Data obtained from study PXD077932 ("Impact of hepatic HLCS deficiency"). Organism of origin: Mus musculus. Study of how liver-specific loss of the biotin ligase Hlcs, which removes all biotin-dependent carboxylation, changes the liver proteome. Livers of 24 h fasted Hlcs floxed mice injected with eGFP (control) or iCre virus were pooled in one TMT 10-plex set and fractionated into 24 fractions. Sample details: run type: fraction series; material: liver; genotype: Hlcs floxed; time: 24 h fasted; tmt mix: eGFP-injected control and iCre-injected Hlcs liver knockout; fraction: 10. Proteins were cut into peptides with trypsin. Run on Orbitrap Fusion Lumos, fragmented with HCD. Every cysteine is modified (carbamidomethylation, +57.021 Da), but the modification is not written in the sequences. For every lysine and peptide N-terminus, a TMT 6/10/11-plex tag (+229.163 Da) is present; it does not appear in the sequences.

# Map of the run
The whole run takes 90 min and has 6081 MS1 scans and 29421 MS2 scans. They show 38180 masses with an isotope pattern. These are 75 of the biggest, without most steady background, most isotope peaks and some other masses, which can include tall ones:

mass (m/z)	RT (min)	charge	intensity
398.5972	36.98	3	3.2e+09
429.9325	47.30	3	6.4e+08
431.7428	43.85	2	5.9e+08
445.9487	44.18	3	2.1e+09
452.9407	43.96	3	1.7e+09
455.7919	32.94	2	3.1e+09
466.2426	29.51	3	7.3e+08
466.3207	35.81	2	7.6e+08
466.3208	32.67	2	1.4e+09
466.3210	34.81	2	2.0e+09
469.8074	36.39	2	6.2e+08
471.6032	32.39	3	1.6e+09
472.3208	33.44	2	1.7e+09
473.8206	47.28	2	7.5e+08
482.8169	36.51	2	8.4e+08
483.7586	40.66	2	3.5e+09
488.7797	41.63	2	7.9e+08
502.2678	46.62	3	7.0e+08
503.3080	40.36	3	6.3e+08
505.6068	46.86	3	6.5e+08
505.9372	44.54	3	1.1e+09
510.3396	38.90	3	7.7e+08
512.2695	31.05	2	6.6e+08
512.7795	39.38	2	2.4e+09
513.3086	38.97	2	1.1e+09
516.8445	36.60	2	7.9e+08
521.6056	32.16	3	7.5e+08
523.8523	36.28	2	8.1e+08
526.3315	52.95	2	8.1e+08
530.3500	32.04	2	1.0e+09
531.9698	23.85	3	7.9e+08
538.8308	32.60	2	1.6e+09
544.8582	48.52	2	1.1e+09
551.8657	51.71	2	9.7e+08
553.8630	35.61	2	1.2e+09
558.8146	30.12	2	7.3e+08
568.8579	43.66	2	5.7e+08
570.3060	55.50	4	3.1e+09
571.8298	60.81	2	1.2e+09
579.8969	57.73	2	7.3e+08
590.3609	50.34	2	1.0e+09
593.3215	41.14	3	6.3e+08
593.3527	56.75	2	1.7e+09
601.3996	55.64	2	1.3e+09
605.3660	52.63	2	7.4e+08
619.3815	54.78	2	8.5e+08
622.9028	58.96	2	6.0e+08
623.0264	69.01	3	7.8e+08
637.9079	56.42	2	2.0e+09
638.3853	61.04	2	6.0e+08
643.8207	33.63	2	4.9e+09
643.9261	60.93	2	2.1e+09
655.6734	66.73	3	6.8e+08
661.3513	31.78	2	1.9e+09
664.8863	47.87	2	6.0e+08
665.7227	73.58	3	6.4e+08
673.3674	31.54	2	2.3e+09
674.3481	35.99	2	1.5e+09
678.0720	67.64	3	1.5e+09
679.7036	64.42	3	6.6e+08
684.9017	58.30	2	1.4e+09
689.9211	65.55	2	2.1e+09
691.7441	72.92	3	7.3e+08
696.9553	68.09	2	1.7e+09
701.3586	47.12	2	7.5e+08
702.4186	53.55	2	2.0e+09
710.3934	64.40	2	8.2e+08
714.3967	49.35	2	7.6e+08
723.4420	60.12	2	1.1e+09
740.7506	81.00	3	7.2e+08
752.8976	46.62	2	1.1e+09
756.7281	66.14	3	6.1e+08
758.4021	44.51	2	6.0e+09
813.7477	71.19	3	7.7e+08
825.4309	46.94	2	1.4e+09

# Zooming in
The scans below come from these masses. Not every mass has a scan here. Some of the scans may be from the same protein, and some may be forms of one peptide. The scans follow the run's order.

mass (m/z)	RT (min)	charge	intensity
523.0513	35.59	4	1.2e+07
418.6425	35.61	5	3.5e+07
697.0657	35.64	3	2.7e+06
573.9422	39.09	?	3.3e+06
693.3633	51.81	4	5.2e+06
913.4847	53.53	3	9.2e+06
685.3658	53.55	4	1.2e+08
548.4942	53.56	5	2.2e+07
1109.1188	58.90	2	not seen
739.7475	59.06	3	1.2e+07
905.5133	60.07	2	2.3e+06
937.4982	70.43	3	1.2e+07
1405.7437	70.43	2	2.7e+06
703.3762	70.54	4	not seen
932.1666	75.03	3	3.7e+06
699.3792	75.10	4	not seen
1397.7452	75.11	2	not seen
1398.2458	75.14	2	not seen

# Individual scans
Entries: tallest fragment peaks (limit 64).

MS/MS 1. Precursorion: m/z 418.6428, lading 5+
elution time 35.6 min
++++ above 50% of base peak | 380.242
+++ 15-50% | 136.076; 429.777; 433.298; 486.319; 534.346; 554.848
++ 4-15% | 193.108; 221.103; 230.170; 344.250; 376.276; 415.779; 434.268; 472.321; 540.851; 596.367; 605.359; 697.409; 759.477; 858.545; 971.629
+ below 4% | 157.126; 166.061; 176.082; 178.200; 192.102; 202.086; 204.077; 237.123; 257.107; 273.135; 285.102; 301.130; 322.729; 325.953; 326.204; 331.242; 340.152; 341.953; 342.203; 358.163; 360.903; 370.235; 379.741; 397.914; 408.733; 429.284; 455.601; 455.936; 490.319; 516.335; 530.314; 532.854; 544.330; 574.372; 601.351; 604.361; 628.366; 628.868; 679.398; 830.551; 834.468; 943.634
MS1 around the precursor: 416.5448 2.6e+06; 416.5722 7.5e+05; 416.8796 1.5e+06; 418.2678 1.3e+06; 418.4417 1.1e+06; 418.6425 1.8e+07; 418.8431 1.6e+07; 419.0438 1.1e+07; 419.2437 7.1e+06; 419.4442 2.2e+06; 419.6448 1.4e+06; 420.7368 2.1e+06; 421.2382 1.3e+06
Proposed sequence: KGDVLHM(ox)HYTGK [99%]
Protein: Peptidyl-prolyl cis-trans isomerase FKBP2 (Fkbp2, P45878)
Peak assignments:
y1+ 376.276
y2+ 433.298
y3+ 534.346
y4+ 697.409
y5+ 834.468
b2++ 322.729
b3+ 759.477
b3++ 380.242
b4+ 858.545
b4++ 429.777
b5+ 971.629
b5++ 486.319
b6++ 554.848
b6+++ 370.235
b7++ 628.366
y3-H2O+ 516.335
y4-H2O+ 679.398
y5-H2O++ 408.733
a4+ 830.551
a5+ 943.634
internal HM(ox)-CO 257.107
internal HY-CO 273.135
internal HM(ox) 285.102
internal HY 301.130
immonium Y 136.076
whole tag 230.170
b7++ isotope 628.868

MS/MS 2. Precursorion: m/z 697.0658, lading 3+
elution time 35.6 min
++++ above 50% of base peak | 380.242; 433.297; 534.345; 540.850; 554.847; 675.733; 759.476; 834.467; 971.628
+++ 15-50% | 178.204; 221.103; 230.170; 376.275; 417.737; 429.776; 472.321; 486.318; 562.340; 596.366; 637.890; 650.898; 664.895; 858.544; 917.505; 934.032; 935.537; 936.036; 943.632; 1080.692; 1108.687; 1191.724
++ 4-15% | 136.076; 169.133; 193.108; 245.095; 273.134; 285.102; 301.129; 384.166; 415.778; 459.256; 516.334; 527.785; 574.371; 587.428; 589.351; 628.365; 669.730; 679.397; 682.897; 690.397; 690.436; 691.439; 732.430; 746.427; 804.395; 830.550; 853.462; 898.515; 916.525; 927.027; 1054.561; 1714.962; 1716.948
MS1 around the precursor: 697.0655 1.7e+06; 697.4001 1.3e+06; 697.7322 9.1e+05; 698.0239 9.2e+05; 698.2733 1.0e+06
Same neutral mass as scan 1, at another charge and at about the same time. The peaks in common include that scan's b5+, b5++, b6++, b7++, y1+, y2+, y3+ and y5+.
Proposed sequence: KGDVLHM(ox)HYTGK [99%]
Protein: Peptidyl-prolyl cis-trans isomerase FKBP2 (Fkbp2, P45878)
Peak assignments:
y1+ 376.275
y2+ 433.297
y3+ 534.345
y5+ 834.467
y5++ 417.737
b1+ 587.428
b3+ 759.476
b3++ 380.242
b4+ 858.544
b4++ 429.776
b5+ 971.628
b5++ 486.318
b6+ 1108.687
b6++ 554.847
b7++ 628.365
y3-H2O+ 516.334
y4-H2O+ 679.397
y6-CH4SO+ 917.505
y7-CH4SO+ 1054.561
b7-CH4SO+ 1191.724
a4+ 830.550
a5+ 943.632
a6+ 1080.692
precursor-CH4SO+++ 675.733
internal HY-CO 273.134
internal HM(ox) 285.102
internal HY 301.129
immonium Y 136.076
whole tag 230.170

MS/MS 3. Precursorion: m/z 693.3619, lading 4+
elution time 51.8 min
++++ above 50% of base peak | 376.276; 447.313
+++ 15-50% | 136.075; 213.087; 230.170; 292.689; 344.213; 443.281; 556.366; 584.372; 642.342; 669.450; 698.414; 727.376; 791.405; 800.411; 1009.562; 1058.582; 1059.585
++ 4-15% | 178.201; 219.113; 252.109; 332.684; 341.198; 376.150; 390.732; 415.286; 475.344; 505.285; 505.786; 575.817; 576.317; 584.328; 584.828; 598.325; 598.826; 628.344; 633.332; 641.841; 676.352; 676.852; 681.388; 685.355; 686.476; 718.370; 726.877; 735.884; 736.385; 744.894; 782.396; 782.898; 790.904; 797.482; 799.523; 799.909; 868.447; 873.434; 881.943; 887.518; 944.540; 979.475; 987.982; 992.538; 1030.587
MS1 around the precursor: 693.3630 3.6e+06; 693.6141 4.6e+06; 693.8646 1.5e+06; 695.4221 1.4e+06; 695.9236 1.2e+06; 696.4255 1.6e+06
Proposed sequence: NVIIW(diox)GNHSSTQYPDVNHAK [90%]
Protein: Malate dehydrogenase, cytoplasmic (Mdh1, P14152)
Peak assignments:
y1+ 376.276
y2+ 447.313
y3+ 584.372
y3++ 292.689
y4+ 698.414
y5+ 797.482
y7+ 1009.562
y7++ 505.285
b1+ 344.213
b2+ 443.281
b3+ 556.366
b4+ 669.450
b5+ 887.518
b6+ 944.540
b7+ 1058.582
b8++ 598.325
b9++ 641.841
b10++ 685.355
b11++ 735.884
b12++ 799.909
y4-NH3+ 681.388
y4-NH3++ 341.198
y5-NH3++ 390.732
y7-NH3+ 992.538
b9-NH3++ 633.332
b10-H2O++ 676.352
b11-H2O++ 726.877
b12-H2O++ 790.904
a2+ 415.286
a7+ 1030.587
internal PD 213.087
internal NH 252.109
internal YPD 376.150
immonium Y 136.075
whole tag 230.170
y7++ isotope 505.786
b8++ isotope 598.826
b9++ isotope 642.342
b10-H2O++ isotope 676.852
b11-H2O++ isotope 727.376
b11++ isotope 736.385
b7+ isotope 1059.585

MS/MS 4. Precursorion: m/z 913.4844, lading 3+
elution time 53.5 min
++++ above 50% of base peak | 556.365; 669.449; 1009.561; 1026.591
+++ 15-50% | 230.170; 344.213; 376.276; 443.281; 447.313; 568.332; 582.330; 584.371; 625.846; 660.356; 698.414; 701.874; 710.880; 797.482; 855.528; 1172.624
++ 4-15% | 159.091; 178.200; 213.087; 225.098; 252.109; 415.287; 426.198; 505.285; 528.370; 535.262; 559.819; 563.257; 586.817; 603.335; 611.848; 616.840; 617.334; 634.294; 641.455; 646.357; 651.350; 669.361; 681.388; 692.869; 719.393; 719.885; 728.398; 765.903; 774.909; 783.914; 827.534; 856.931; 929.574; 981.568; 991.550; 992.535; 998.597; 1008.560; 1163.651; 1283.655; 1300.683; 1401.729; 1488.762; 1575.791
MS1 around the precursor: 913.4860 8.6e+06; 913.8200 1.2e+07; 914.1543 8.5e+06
Compared with scan 3, this peptide measures about 31.99 Da lighter. The peaks in common include scan 3's b4+, y1+, y2+, y3+, y4+, y5+, y7+ and y7++. Shifted by that mass, divided by the ion's charge: scan 3's b5+ to 855.528, b7+ to 1026.591, b8++ to 582.330, b9++ to 625.846, b10++ to 669.361.
Proposed sequence: NVIIWGNHSSTQYPDVNHAK [99%]
Protein: Malate dehydrogenase, cytoplasmic (Mdh1, P14152)
Peak assignments:
y1+ 376.276
y2+ 447.313
y3+ 584.371
y4+ 698.414
y5+ 797.482
y7+ 1009.561
y7++ 505.285
y8+ 1172.624
y8++ 586.817
y9+ 1300.683
y10+ 1401.729
y11+ 1488.762
y12+ 1575.791
y13++ 856.931
b1+ 344.213
b2+ 443.281
b3+ 556.365
b4+ 669.449
b5+ 855.528
b7+ 1026.591
b8+ 1163.651
b8++ 582.330
b9++ 625.846
b10++ 669.361
b11++ 719.885
b12++ 783.914
y4-NH3+ 681.388
y7-H2O+ 991.550
y7-NH3+ 992.535
y9-NH3+ 1283.655
b9-H2O++ 616.840
b9-NH3++ 617.334
b10-H2O++ 660.356
b11-H2O++ 710.880
b12-H2O++ 774.909
a2+ 415.287
a3+ 528.370
a4+ 641.455
a5+ 827.534
a7+ 998.597
internal PD 213.087
internal HS 225.098
internal NH 252.109
internal PDVN 426.198
internal PDVNH 563.257
internal PDVNHA 634.294
immonium W 159.091
whole tag 230.170

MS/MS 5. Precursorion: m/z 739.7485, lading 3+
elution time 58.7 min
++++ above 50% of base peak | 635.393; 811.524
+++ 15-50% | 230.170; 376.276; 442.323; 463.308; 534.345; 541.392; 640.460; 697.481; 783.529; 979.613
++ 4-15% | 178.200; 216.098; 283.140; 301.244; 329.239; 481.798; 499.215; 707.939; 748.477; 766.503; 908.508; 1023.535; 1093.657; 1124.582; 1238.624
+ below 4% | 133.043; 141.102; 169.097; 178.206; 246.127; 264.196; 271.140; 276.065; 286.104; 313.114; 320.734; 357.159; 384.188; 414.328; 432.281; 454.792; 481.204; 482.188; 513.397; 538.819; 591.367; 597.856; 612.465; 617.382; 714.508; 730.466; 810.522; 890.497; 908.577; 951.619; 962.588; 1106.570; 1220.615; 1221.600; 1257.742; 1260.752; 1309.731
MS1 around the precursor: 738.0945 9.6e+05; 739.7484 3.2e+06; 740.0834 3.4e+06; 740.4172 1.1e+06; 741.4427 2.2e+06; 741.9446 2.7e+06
Proposed sequence: VIVVGNPANTN(deam)CLTASK [99%]
Protein: Malate dehydrogenase, cytoplasmic (Mdh1, P14152)
Peak assignments:
y1+ 376.276
y2+ 463.308
y3+ 534.345
y4+ 635.393
y5+ 748.477
y6+ 908.508
y7+ 1023.535
y8+ 1124.582
y9+ 1238.624
b1+ 329.239
b2+ 442.323
b3+ 541.392
b4+ 640.460
b5+ 697.481
b6+ 811.524
b7+ 908.577
b8+ 979.613
b9+ 1093.657
b11+ 1309.731
y4-H2O+ 617.382
y5-H2O+ 730.466
y6-H2O+ 890.497
y8-H2O+ 1106.570
y9-H2O+ 1220.615
y9-NH3+ 1221.600
b8-NH3+ 962.588
a1+ 301.244
a2+ 414.328
a3+ 513.397
a4+ 612.465
a6+ 783.529
a8+ 951.619
internal PA-CO 141.102
internal PA 169.097
internal NT 216.098
internal VGN 271.140
internal N(deam)C 276.065
internal NPA 283.140
internal PANT 384.188
internal PANTN(deam) 499.215
immonium C(cam) 133.043
whole tag 230.170

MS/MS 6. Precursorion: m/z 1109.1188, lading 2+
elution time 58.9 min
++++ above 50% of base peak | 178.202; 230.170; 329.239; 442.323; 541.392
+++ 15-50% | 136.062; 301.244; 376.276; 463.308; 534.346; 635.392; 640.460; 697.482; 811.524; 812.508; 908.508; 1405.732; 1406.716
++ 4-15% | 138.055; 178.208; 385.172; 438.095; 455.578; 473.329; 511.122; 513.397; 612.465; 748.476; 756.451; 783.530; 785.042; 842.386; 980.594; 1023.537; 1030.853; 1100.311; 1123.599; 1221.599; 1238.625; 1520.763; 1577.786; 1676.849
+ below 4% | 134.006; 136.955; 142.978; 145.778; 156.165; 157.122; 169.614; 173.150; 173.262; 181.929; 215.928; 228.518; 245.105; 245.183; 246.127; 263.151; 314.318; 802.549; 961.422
Same neutral mass as scan 5, at another charge and at about the same time. Shared peaks include scan 5's y1+, y2+, y3+, y4+, y5+, y6+, y7+ and y9+.
Proposed sequence: VIVVGNPANTN(deam)CLTASK [80%] / VIVVGNPAN(deam)TNCLTASK [10%] / VIVVGN(deam)PANTNCLTASK [5%]
The fragments leave the site open.
Protein: Malate dehydrogenase, cytoplasmic (Mdh1, P14152)
Peak assignments (best match):
y1+ 376.276
y2+ 463.308
y3+ 534.346
y4+ 635.392
y5+ 748.476
y6+ 908.508
y7+ 1023.537
y9+ 1238.625
y11+ 1406.716
y12+ 1520.763
y13+ 1577.786
y14+ 1676.849
b1+ 329.239
b2+ 442.323
b3+ 541.392
b4+ 640.460
b5+ 697.482
b6+ 811.524
y9-NH3+ 1221.599
a1+ 301.244
a3+ 513.397
a4+ 612.465
a6+ 783.530
whole tag 230.170

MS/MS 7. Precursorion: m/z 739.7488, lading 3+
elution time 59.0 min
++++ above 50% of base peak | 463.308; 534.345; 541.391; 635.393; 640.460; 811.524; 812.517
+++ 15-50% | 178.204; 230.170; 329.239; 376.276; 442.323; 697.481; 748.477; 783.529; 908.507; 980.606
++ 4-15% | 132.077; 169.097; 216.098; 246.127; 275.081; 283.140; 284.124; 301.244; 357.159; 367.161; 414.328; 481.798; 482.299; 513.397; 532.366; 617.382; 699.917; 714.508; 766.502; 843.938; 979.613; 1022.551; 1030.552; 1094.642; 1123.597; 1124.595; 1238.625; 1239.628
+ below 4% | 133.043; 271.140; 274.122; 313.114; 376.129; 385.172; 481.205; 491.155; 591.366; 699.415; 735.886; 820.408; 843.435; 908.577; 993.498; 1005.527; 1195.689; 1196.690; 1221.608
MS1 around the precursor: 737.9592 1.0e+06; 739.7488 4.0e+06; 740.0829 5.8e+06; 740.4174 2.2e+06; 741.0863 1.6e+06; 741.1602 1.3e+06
Same precursor as scan 5 and at about the same time. A modification may sit on another residue here, which would move the fragments between the two sites. The peaks in common include scan 5's b8+, y1+, y2+, y3+, y4+, y5+, y6+ and y9+.
Proposed sequence: VIVVGNPAN(deam)TNCLTASK [98%]
Protein: Malate dehydrogenase, cytoplasmic (Mdh1, P14152)
Peak assignments:
y1+ 376.276
y2+ 463.308
y3+ 534.345
y4+ 635.393
y5+ 748.477
y6+ 908.507
y7+ 1022.551
y8+ 1123.597
y9+ 1238.625
b1+ 329.239
b2+ 442.323
b3+ 541.391
b4+ 640.460
b5+ 697.481
b6+ 811.524
b7+ 908.577
b8+ 979.613
b9+ 1094.642
b10+ 1195.689
y4-H2O+ 617.382
y7-NH3+ 1005.527
y9-NH3+ 1221.608
a1+ 301.244
a2+ 414.328
a3+ 513.397
a6+ 783.529
internal PA 169.097
internal TN 216.098
internal CL-CO 246.127
internal VGN 271.140
internal CL 274.122
internal NC 275.081
internal NPA 283.140
internal PAN(deam) 284.124
internal TNC 376.129
internal PAN(deam)T 385.172
internal N(deam)TNC 491.155
immonium C(cam) 133.043
whole tag 230.170
y8+ isotope 1124.595
b10+ isotope 1196.690
y9+ isotope 1239.628

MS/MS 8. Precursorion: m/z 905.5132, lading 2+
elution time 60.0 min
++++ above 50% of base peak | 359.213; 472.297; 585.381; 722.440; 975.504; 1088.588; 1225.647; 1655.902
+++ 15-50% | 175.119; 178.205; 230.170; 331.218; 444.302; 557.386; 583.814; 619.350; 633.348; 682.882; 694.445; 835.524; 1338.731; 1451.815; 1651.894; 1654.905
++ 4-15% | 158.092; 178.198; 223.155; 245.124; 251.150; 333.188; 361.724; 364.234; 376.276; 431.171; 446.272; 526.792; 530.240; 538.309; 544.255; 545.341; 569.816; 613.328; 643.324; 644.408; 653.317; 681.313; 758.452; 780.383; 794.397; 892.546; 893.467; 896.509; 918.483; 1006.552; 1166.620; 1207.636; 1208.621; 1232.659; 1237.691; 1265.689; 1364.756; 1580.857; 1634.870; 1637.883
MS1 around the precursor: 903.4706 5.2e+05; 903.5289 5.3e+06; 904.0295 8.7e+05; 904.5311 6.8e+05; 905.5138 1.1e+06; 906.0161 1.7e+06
Proposed sequence: ELLHLGCNVVIASR [99%]
Protein: Peroxisomal trans-2-enoyl-CoA reductase (Pecr, Q99MZ7)
Peak assignments:
y1+ 175.119
y3+ 333.188
y4+ 446.272
y5+ 545.341
y6+ 644.408
y7+ 758.452
y8+ 918.483
y9+ 975.504
y10+ 1088.588
y11+ 1225.647
y11++ 613.328
y12+ 1338.731
y13+ 1451.815
b1+ 359.213
b2+ 472.297
b3+ 585.381
b4+ 722.440
b5+ 835.524
b6+ 892.546
b7++ 526.792
b8+ 1166.620
b8++ 583.814
b9+ 1265.689
b9++ 633.348
b10+ 1364.756
b10++ 682.882
y1-NH3+ 158.092
y2-NH3+ 245.124
y11-H2O+ 1207.636
y11-NH3+ 1208.621
a1+ 331.218
a2+ 444.302
a3+ 557.386
a4+ 694.445
a9+ 1237.691
precursor-H2O++ 896.509
internal LH-CO 223.155
internal LH 251.150
internal LLH 364.234
internal GCNV 431.171
whole tag 230.170

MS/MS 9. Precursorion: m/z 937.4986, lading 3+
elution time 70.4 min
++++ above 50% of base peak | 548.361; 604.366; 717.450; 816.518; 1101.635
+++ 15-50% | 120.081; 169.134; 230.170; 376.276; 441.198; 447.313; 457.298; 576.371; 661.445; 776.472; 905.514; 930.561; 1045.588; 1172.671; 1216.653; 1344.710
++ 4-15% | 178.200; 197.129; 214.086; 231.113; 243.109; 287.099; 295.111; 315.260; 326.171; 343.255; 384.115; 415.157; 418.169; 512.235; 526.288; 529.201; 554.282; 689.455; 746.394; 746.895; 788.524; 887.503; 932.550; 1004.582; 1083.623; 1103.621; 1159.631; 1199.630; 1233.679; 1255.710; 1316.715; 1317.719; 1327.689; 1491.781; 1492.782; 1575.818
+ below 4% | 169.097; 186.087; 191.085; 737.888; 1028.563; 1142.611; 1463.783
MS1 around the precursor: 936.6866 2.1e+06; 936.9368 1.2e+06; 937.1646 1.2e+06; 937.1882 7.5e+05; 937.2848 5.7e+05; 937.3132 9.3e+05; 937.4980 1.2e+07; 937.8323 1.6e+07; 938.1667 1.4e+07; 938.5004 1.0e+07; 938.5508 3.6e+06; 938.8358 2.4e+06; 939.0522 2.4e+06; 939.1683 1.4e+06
Proposed sequence: INFLVNN(deam)GGGQFM(ox)APVEDITAK [99%]
Protein: Peroxisomal trans-2-enoyl-CoA reductase (Pecr, Q99MZ7)
Peak assignments:
y1+ 376.276
y2+ 447.313
y3+ 548.361
y4+ 661.445
y5+ 776.472
y6+ 905.514
y7+ 1004.582
y8+ 1101.635
y9+ 1172.671
b1+ 343.255
b2+ 457.298
b3+ 604.366
b4+ 717.450
b5+ 816.518
b6+ 930.561
b7+ 1045.588
b9+ 1159.631
b10+ 1216.653
b11+ 1344.710
b12+ 1491.781
y6-H2O+ 887.503
y8-H2O+ 1083.623
y10-CH4SO+ 1255.710
b7-NH3+ 1028.563
b9-NH3+ 1142.611
b10-NH3+ 1199.630
b11-NH3+ 1327.689
a1+ 315.260
a3+ 576.371
a4+ 689.455
a5+ 788.524
a11+ 1316.715
a12+ 1463.783
internal AP 169.097
internal PV-CO 169.134
internal GQ 186.087
internal PV 197.129
internal GGQ 243.109
internal NN(deam)G 287.099
internal FM(ox) 295.111
internal PVE 326.171
internal PVED 441.198
internal PVEDI 554.282
immonium F 120.081
whole tag 230.170
a11+ isotope 1317.719
b12+ isotope 1492.782

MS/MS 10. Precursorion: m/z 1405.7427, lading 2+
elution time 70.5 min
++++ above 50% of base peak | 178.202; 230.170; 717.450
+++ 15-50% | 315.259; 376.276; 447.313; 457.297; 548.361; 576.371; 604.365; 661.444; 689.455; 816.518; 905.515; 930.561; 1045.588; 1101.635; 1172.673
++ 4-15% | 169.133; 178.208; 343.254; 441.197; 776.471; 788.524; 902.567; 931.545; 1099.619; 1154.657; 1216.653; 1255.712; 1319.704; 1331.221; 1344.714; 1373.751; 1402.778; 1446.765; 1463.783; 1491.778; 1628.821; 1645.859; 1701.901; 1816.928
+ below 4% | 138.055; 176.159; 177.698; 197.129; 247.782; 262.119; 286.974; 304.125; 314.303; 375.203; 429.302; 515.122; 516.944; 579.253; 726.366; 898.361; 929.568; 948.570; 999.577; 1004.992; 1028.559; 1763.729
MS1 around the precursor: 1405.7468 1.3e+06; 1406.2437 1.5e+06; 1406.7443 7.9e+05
Same neutral mass as scan 9, at another charge and at about the same time. Recurring here: that scan's y1+, y2+, y3+, y4+, y5+, y6+, y8+ and y9+.
Proposed sequence: INFLVNN(deam)GGGQFM(ox)APVEDITAK [95%]
Protein: Peroxisomal trans-2-enoyl-CoA reductase (Pecr, Q99MZ7)
Peak assignments:
y1+ 376.276
y2+ 447.313
y3+ 548.361
y4+ 661.444
y5+ 776.471
y6+ 905.515
y8+ 1101.635
y9+ 1172.673
y10+ 1319.704
b1+ 343.254
b2+ 457.297
b3+ 604.365
b4+ 717.450
b5+ 816.518
b6+ 930.561
b7+ 1045.588
b10+ 1216.653
b11+ 1344.714
b12+ 1491.778
y9-H2O+ 1154.657
y10-CH4SO+ 1255.712
y11-CH4SO+ 1402.778
y15-CH4SO+ 1701.901
y16-CH4SO+ 1816.928
b7-NH3+ 1028.559
b14-CH4SO+ 1645.859
a1+ 315.259
a2+ 429.302
a3+ 576.371
a4+ 689.455
a5+ 788.524
a6+ 902.567
a12+ 1463.783
precursor-CH4SO++ 1373.751
internal PV-CO 169.133
internal PV 197.129
internal NF 262.119
internal NFL 375.203
internal PVED 441.197
whole tag 230.170

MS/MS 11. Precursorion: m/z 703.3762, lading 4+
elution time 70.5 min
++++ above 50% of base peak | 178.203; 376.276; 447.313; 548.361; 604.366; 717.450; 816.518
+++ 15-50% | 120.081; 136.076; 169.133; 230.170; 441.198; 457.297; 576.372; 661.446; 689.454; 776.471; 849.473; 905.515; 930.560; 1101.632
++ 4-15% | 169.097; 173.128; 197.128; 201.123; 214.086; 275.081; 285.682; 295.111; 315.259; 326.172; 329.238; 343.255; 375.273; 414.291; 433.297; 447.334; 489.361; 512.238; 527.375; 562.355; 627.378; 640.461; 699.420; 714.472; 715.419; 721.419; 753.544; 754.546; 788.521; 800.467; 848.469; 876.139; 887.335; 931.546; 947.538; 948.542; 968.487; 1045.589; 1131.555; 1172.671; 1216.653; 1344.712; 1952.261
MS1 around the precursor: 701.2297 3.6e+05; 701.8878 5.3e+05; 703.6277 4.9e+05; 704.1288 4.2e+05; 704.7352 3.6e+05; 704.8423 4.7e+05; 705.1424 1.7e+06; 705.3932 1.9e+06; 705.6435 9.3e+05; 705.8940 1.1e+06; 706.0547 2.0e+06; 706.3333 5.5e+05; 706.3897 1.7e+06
Same neutral mass as scan 9, in a different charge state and at about the same time. Recurring here: scan 9's y1+, y2+, y3+, y4+, y5+, y6+, y8+ and y9+.
Proposed sequence: INFLVNN(deam)GGGQFM(ox)APVEDITAK [90%] / INFLVN(deam)NGGGQFM(ox)APVEDITAK [5%]
The fragments leave the site open.
Protein: Peroxisomal trans-2-enoyl-CoA reductase (Pecr, Q99MZ7)
Peak assignments (best match):
y1+ 376.276
y2+ 447.313
y3+ 548.361
y4+ 661.446
y5+ 776.471
y6+ 905.515
y8+ 1101.632
y9+ 1172.671
b1+ 343.255
b2+ 457.297
b3+ 604.366
b4+ 717.450
b5+ 816.518
b6+ 930.560
b7+ 1045.589
b10+ 1216.653
b11+ 1344.712
a1+ 315.259
a3+ 576.372
a4+ 689.454
a5+ 788.521
internal AP 169.097
internal PV-CO 169.133
internal PV 197.128
internal FM(ox) 295.111
internal PVE 326.172
internal PVED 441.198
immonium F 120.081
whole tag 230.170

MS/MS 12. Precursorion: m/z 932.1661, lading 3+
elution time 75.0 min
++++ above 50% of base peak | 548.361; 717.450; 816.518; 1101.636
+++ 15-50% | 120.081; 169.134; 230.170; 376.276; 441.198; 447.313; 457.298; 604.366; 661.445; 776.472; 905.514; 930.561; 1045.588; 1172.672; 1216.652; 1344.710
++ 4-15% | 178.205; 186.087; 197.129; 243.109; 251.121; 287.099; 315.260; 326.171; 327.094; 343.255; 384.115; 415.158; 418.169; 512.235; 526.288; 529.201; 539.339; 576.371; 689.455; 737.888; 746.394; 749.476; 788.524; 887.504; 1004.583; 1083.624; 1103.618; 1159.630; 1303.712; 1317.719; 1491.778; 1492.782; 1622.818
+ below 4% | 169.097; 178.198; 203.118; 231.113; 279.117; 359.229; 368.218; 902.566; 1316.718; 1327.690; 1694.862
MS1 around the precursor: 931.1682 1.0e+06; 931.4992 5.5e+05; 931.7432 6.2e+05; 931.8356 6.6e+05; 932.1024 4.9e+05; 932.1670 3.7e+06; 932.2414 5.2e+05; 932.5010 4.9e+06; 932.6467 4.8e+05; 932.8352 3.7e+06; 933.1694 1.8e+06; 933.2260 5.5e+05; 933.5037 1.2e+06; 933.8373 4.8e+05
Compared with scan 10, this peptide measures about 15.99 Da lighter. Shared peaks include scan 10's y1+, y2+, y3+, y4+, y5+, y6+, y8+ and y9+. Shifted by that mass: that scan's y10+ to 1303.712.
Proposed sequence: INFLVNN(deam)GGGQFMAPVEDITAK [99%]
Protein: Peroxisomal trans-2-enoyl-CoA reductase (Pecr, Q99MZ7)
Peak assignments:
y1+ 376.276
y2+ 447.313
y3+ 548.361
y4+ 661.445
y5+ 776.472
y6+ 905.514
y7+ 1004.583
y8+ 1101.636
y9+ 1172.672
y10+ 1303.712
b1+ 343.255
b2+ 457.298
b3+ 604.366
b4+ 717.450
b5+ 816.518
b6+ 930.561
b7+ 1045.588
b9+ 1159.630
b10+ 1216.652
b11+ 1344.710
b12+ 1491.778
b13+ 1622.818
y6-H2O+ 887.504
y8-H2O+ 1083.624
b11-NH3+ 1327.690
a1+ 315.260
a3+ 576.371
a4+ 689.455
a5+ 788.524
a6+ 902.566
a11+ 1316.718
internal AP 169.097
internal PV-CO 169.134
internal GQ 186.087
internal PV 197.129
internal GGQ 243.109
internal FM-CO 251.121
internal FM 279.117
internal NN(deam)G 287.099
internal PVE 326.171
internal PVED 441.198
immonium F 120.081
whole tag 230.170
a11+ isotope 1317.719
b12+ isotope 1492.782

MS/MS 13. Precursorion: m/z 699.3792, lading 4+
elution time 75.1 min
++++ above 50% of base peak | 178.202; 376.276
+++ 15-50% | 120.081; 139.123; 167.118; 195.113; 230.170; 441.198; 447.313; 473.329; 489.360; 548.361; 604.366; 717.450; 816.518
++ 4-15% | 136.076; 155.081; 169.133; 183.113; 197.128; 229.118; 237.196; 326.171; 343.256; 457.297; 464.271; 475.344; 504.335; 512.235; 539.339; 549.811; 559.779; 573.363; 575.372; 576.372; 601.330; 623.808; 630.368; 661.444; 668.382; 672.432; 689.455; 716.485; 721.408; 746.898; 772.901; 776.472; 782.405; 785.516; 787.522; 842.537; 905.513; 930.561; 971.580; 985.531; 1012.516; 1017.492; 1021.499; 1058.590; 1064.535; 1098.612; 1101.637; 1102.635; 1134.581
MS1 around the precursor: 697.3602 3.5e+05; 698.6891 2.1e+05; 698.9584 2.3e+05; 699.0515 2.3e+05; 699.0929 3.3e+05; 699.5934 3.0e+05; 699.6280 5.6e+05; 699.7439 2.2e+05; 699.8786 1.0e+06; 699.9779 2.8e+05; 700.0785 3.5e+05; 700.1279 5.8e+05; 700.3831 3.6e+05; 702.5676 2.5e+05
Same neutral mass as scan 12, at another charge and at about the same time. Recurring here: scan 12's b6+, y1+, y2+, y3+, y4+, y5+, y6+ and y8+.
Proposed sequence: INFLVNN(deam)GGGQFMAPVEDITAK [65%] / INFLVNNGGGQFMAPVEDITAK via the M+1 peak [20%]
Deamidation and a 13C precursor both add about 1 Da.
Protein: Peroxisomal trans-2-enoyl-CoA reductase (Pecr, Q99MZ7)
Peak assignments (best match):
y1+ 376.276
y2+ 447.313
y3+ 548.361
y4+ 661.444
y5+ 776.472
y6+ 905.513
y8+ 1101.637
b1+ 343.256
b2+ 457.297
b3+ 604.366
b4+ 717.450
b5+ 816.518
b6+ 930.561
a3+ 576.372
a4+ 689.455
internal PV-CO 169.133
internal PV 197.128
internal VE 229.118
internal PVE 326.171
internal PVED 441.198
immonium F 120.081
whole tag 230.170
y8+ isotope 1102.635

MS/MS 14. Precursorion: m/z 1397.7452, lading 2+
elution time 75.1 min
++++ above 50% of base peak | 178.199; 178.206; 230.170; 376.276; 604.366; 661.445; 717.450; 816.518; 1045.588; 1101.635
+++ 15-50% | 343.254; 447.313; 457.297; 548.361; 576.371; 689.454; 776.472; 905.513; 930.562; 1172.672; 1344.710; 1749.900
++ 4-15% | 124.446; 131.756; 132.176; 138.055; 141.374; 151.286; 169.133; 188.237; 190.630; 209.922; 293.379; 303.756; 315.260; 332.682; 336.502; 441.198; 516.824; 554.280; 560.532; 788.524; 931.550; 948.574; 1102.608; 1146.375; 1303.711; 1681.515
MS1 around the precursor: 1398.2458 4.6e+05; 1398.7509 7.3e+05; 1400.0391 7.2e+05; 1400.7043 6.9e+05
The same neutral mass as scan 12, at another charge and at about the same time. Recurring here: that scan's y2+, y3+, y4+, y5+, y6+, y8+, y9+ and y10+.
Proposed sequence: INFLVNN(deam)GGGQFMAPVEDITAK [98%]
Protein: Peroxisomal trans-2-enoyl-CoA reductase (Pecr, Q99MZ7)
Peak assignments:
y1+ 376.276
y2+ 447.313
y3+ 548.361
y4+ 661.445
y5+ 776.472
y6+ 905.513
y8+ 1101.635
y9+ 1172.672
y10+ 1303.711
y15+ 1749.900
b1+ 343.254
b2+ 457.297
b3+ 604.366
b4+ 717.450
b5+ 816.518
b6+ 930.562
b7+ 1045.588
b8+ 1102.608
b11+ 1344.710
a1+ 315.260
a3+ 576.371
a4+ 689.454
a5+ 788.524
internal PVED 441.198
internal PVEDI 554.280
whole tag 230.170

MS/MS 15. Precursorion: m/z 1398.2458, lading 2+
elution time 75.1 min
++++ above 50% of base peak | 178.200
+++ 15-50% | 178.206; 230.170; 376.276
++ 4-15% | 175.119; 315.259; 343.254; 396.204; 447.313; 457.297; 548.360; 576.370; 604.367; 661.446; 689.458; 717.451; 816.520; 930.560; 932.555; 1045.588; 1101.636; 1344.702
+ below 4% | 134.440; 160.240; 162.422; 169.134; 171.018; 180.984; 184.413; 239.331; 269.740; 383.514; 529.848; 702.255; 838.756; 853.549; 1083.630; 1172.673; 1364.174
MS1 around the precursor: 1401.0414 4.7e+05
Proposed sequence: INFLVNN(deam)GGGQFMAPVEDITAK via the M+1 peak [90%]
Protein: Peroxisomal trans-2-enoyl-CoA reductase (Pecr, Q99MZ7)
Peak assignments:
y1+ 376.276
y2+ 447.313
y3+ 548.360
y4+ 661.446
y8+ 1101.636
y9+ 1172.673
b1+ 343.254
b2+ 457.297
b3+ 604.367
b4+ 717.451
b5+ 816.520
b6+ 930.560
b7+ 1045.588
b11+ 1344.702
y8-H2O+ 1083.630
a1+ 315.259
a3+ 576.370
a4+ 689.458
whole tag 230.170

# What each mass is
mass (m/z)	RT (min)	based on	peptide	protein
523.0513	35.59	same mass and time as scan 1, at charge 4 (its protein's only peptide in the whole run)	KGDVLHM(ox)HYTGK	Fkbp2 (rests on one peptide)
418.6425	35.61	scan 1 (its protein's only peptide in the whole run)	KGDVLHM(ox)HYTGK	Fkbp2 (rests on one peptide)
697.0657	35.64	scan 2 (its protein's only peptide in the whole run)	KGDVLHM(ox)HYTGK	Fkbp2 (rests on one peptide)
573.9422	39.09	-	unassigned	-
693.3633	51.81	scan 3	NVIIW(diox)GNHSSTQYPDVNHAK	Mdh1
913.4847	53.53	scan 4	NVIIWGNHSSTQYPDVNHAK	Mdh1
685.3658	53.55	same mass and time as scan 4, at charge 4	NVIIWGNHSSTQYPDVNHAK	Mdh1
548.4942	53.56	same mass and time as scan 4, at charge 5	NVIIWGNHSSTQYPDVNHAK	Mdh1
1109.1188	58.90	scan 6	VIVVGNPANTN(deam)CLTASK (site uncertain)	Mdh1
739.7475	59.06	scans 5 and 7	VIVVGNPANTN(deam)CLTASK	Mdh1
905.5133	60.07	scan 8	ELLHLGCNVVIASR	Pecr
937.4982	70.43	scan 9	INFLVNN(deam)GGGQFM(ox)APVEDITAK	Pecr
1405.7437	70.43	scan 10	INFLVNN(deam)GGGQFM(ox)APVEDITAK	Pecr
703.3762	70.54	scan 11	INFLVNN(deam)GGGQFM(ox)APVEDITAK (site uncertain)	Pecr
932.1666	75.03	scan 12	INFLVNN(deam)GGGQFMAPVEDITAK	Pecr
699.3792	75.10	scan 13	INFLVNN(deam)GGGQFMAPVEDITAK (uncertain)	Pecr
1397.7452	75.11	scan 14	INFLVNN(deam)GGGQFMAPVEDITAK	Pecr
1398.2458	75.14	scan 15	INFLVNN(deam)GGGQFMAPVEDITAK via the M+1 peak	Pecr

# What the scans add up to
- Scans 3, 4, 5, 6 and 7: 2 peptides of Malate dehydrogenase, cytoplasmic (Mdh1, P14152). These scans cover residues 126-142 and 180-199 of its 334 residues.
- Scans 8, 9, 10, 11, 12, 13, 14 and 15: 2 peptides of Peroxisomal trans-2-enoyl-CoA reductase (Pecr, Q99MZ7). These scans cover residues 37-50 and 101-122 of its 303 residues.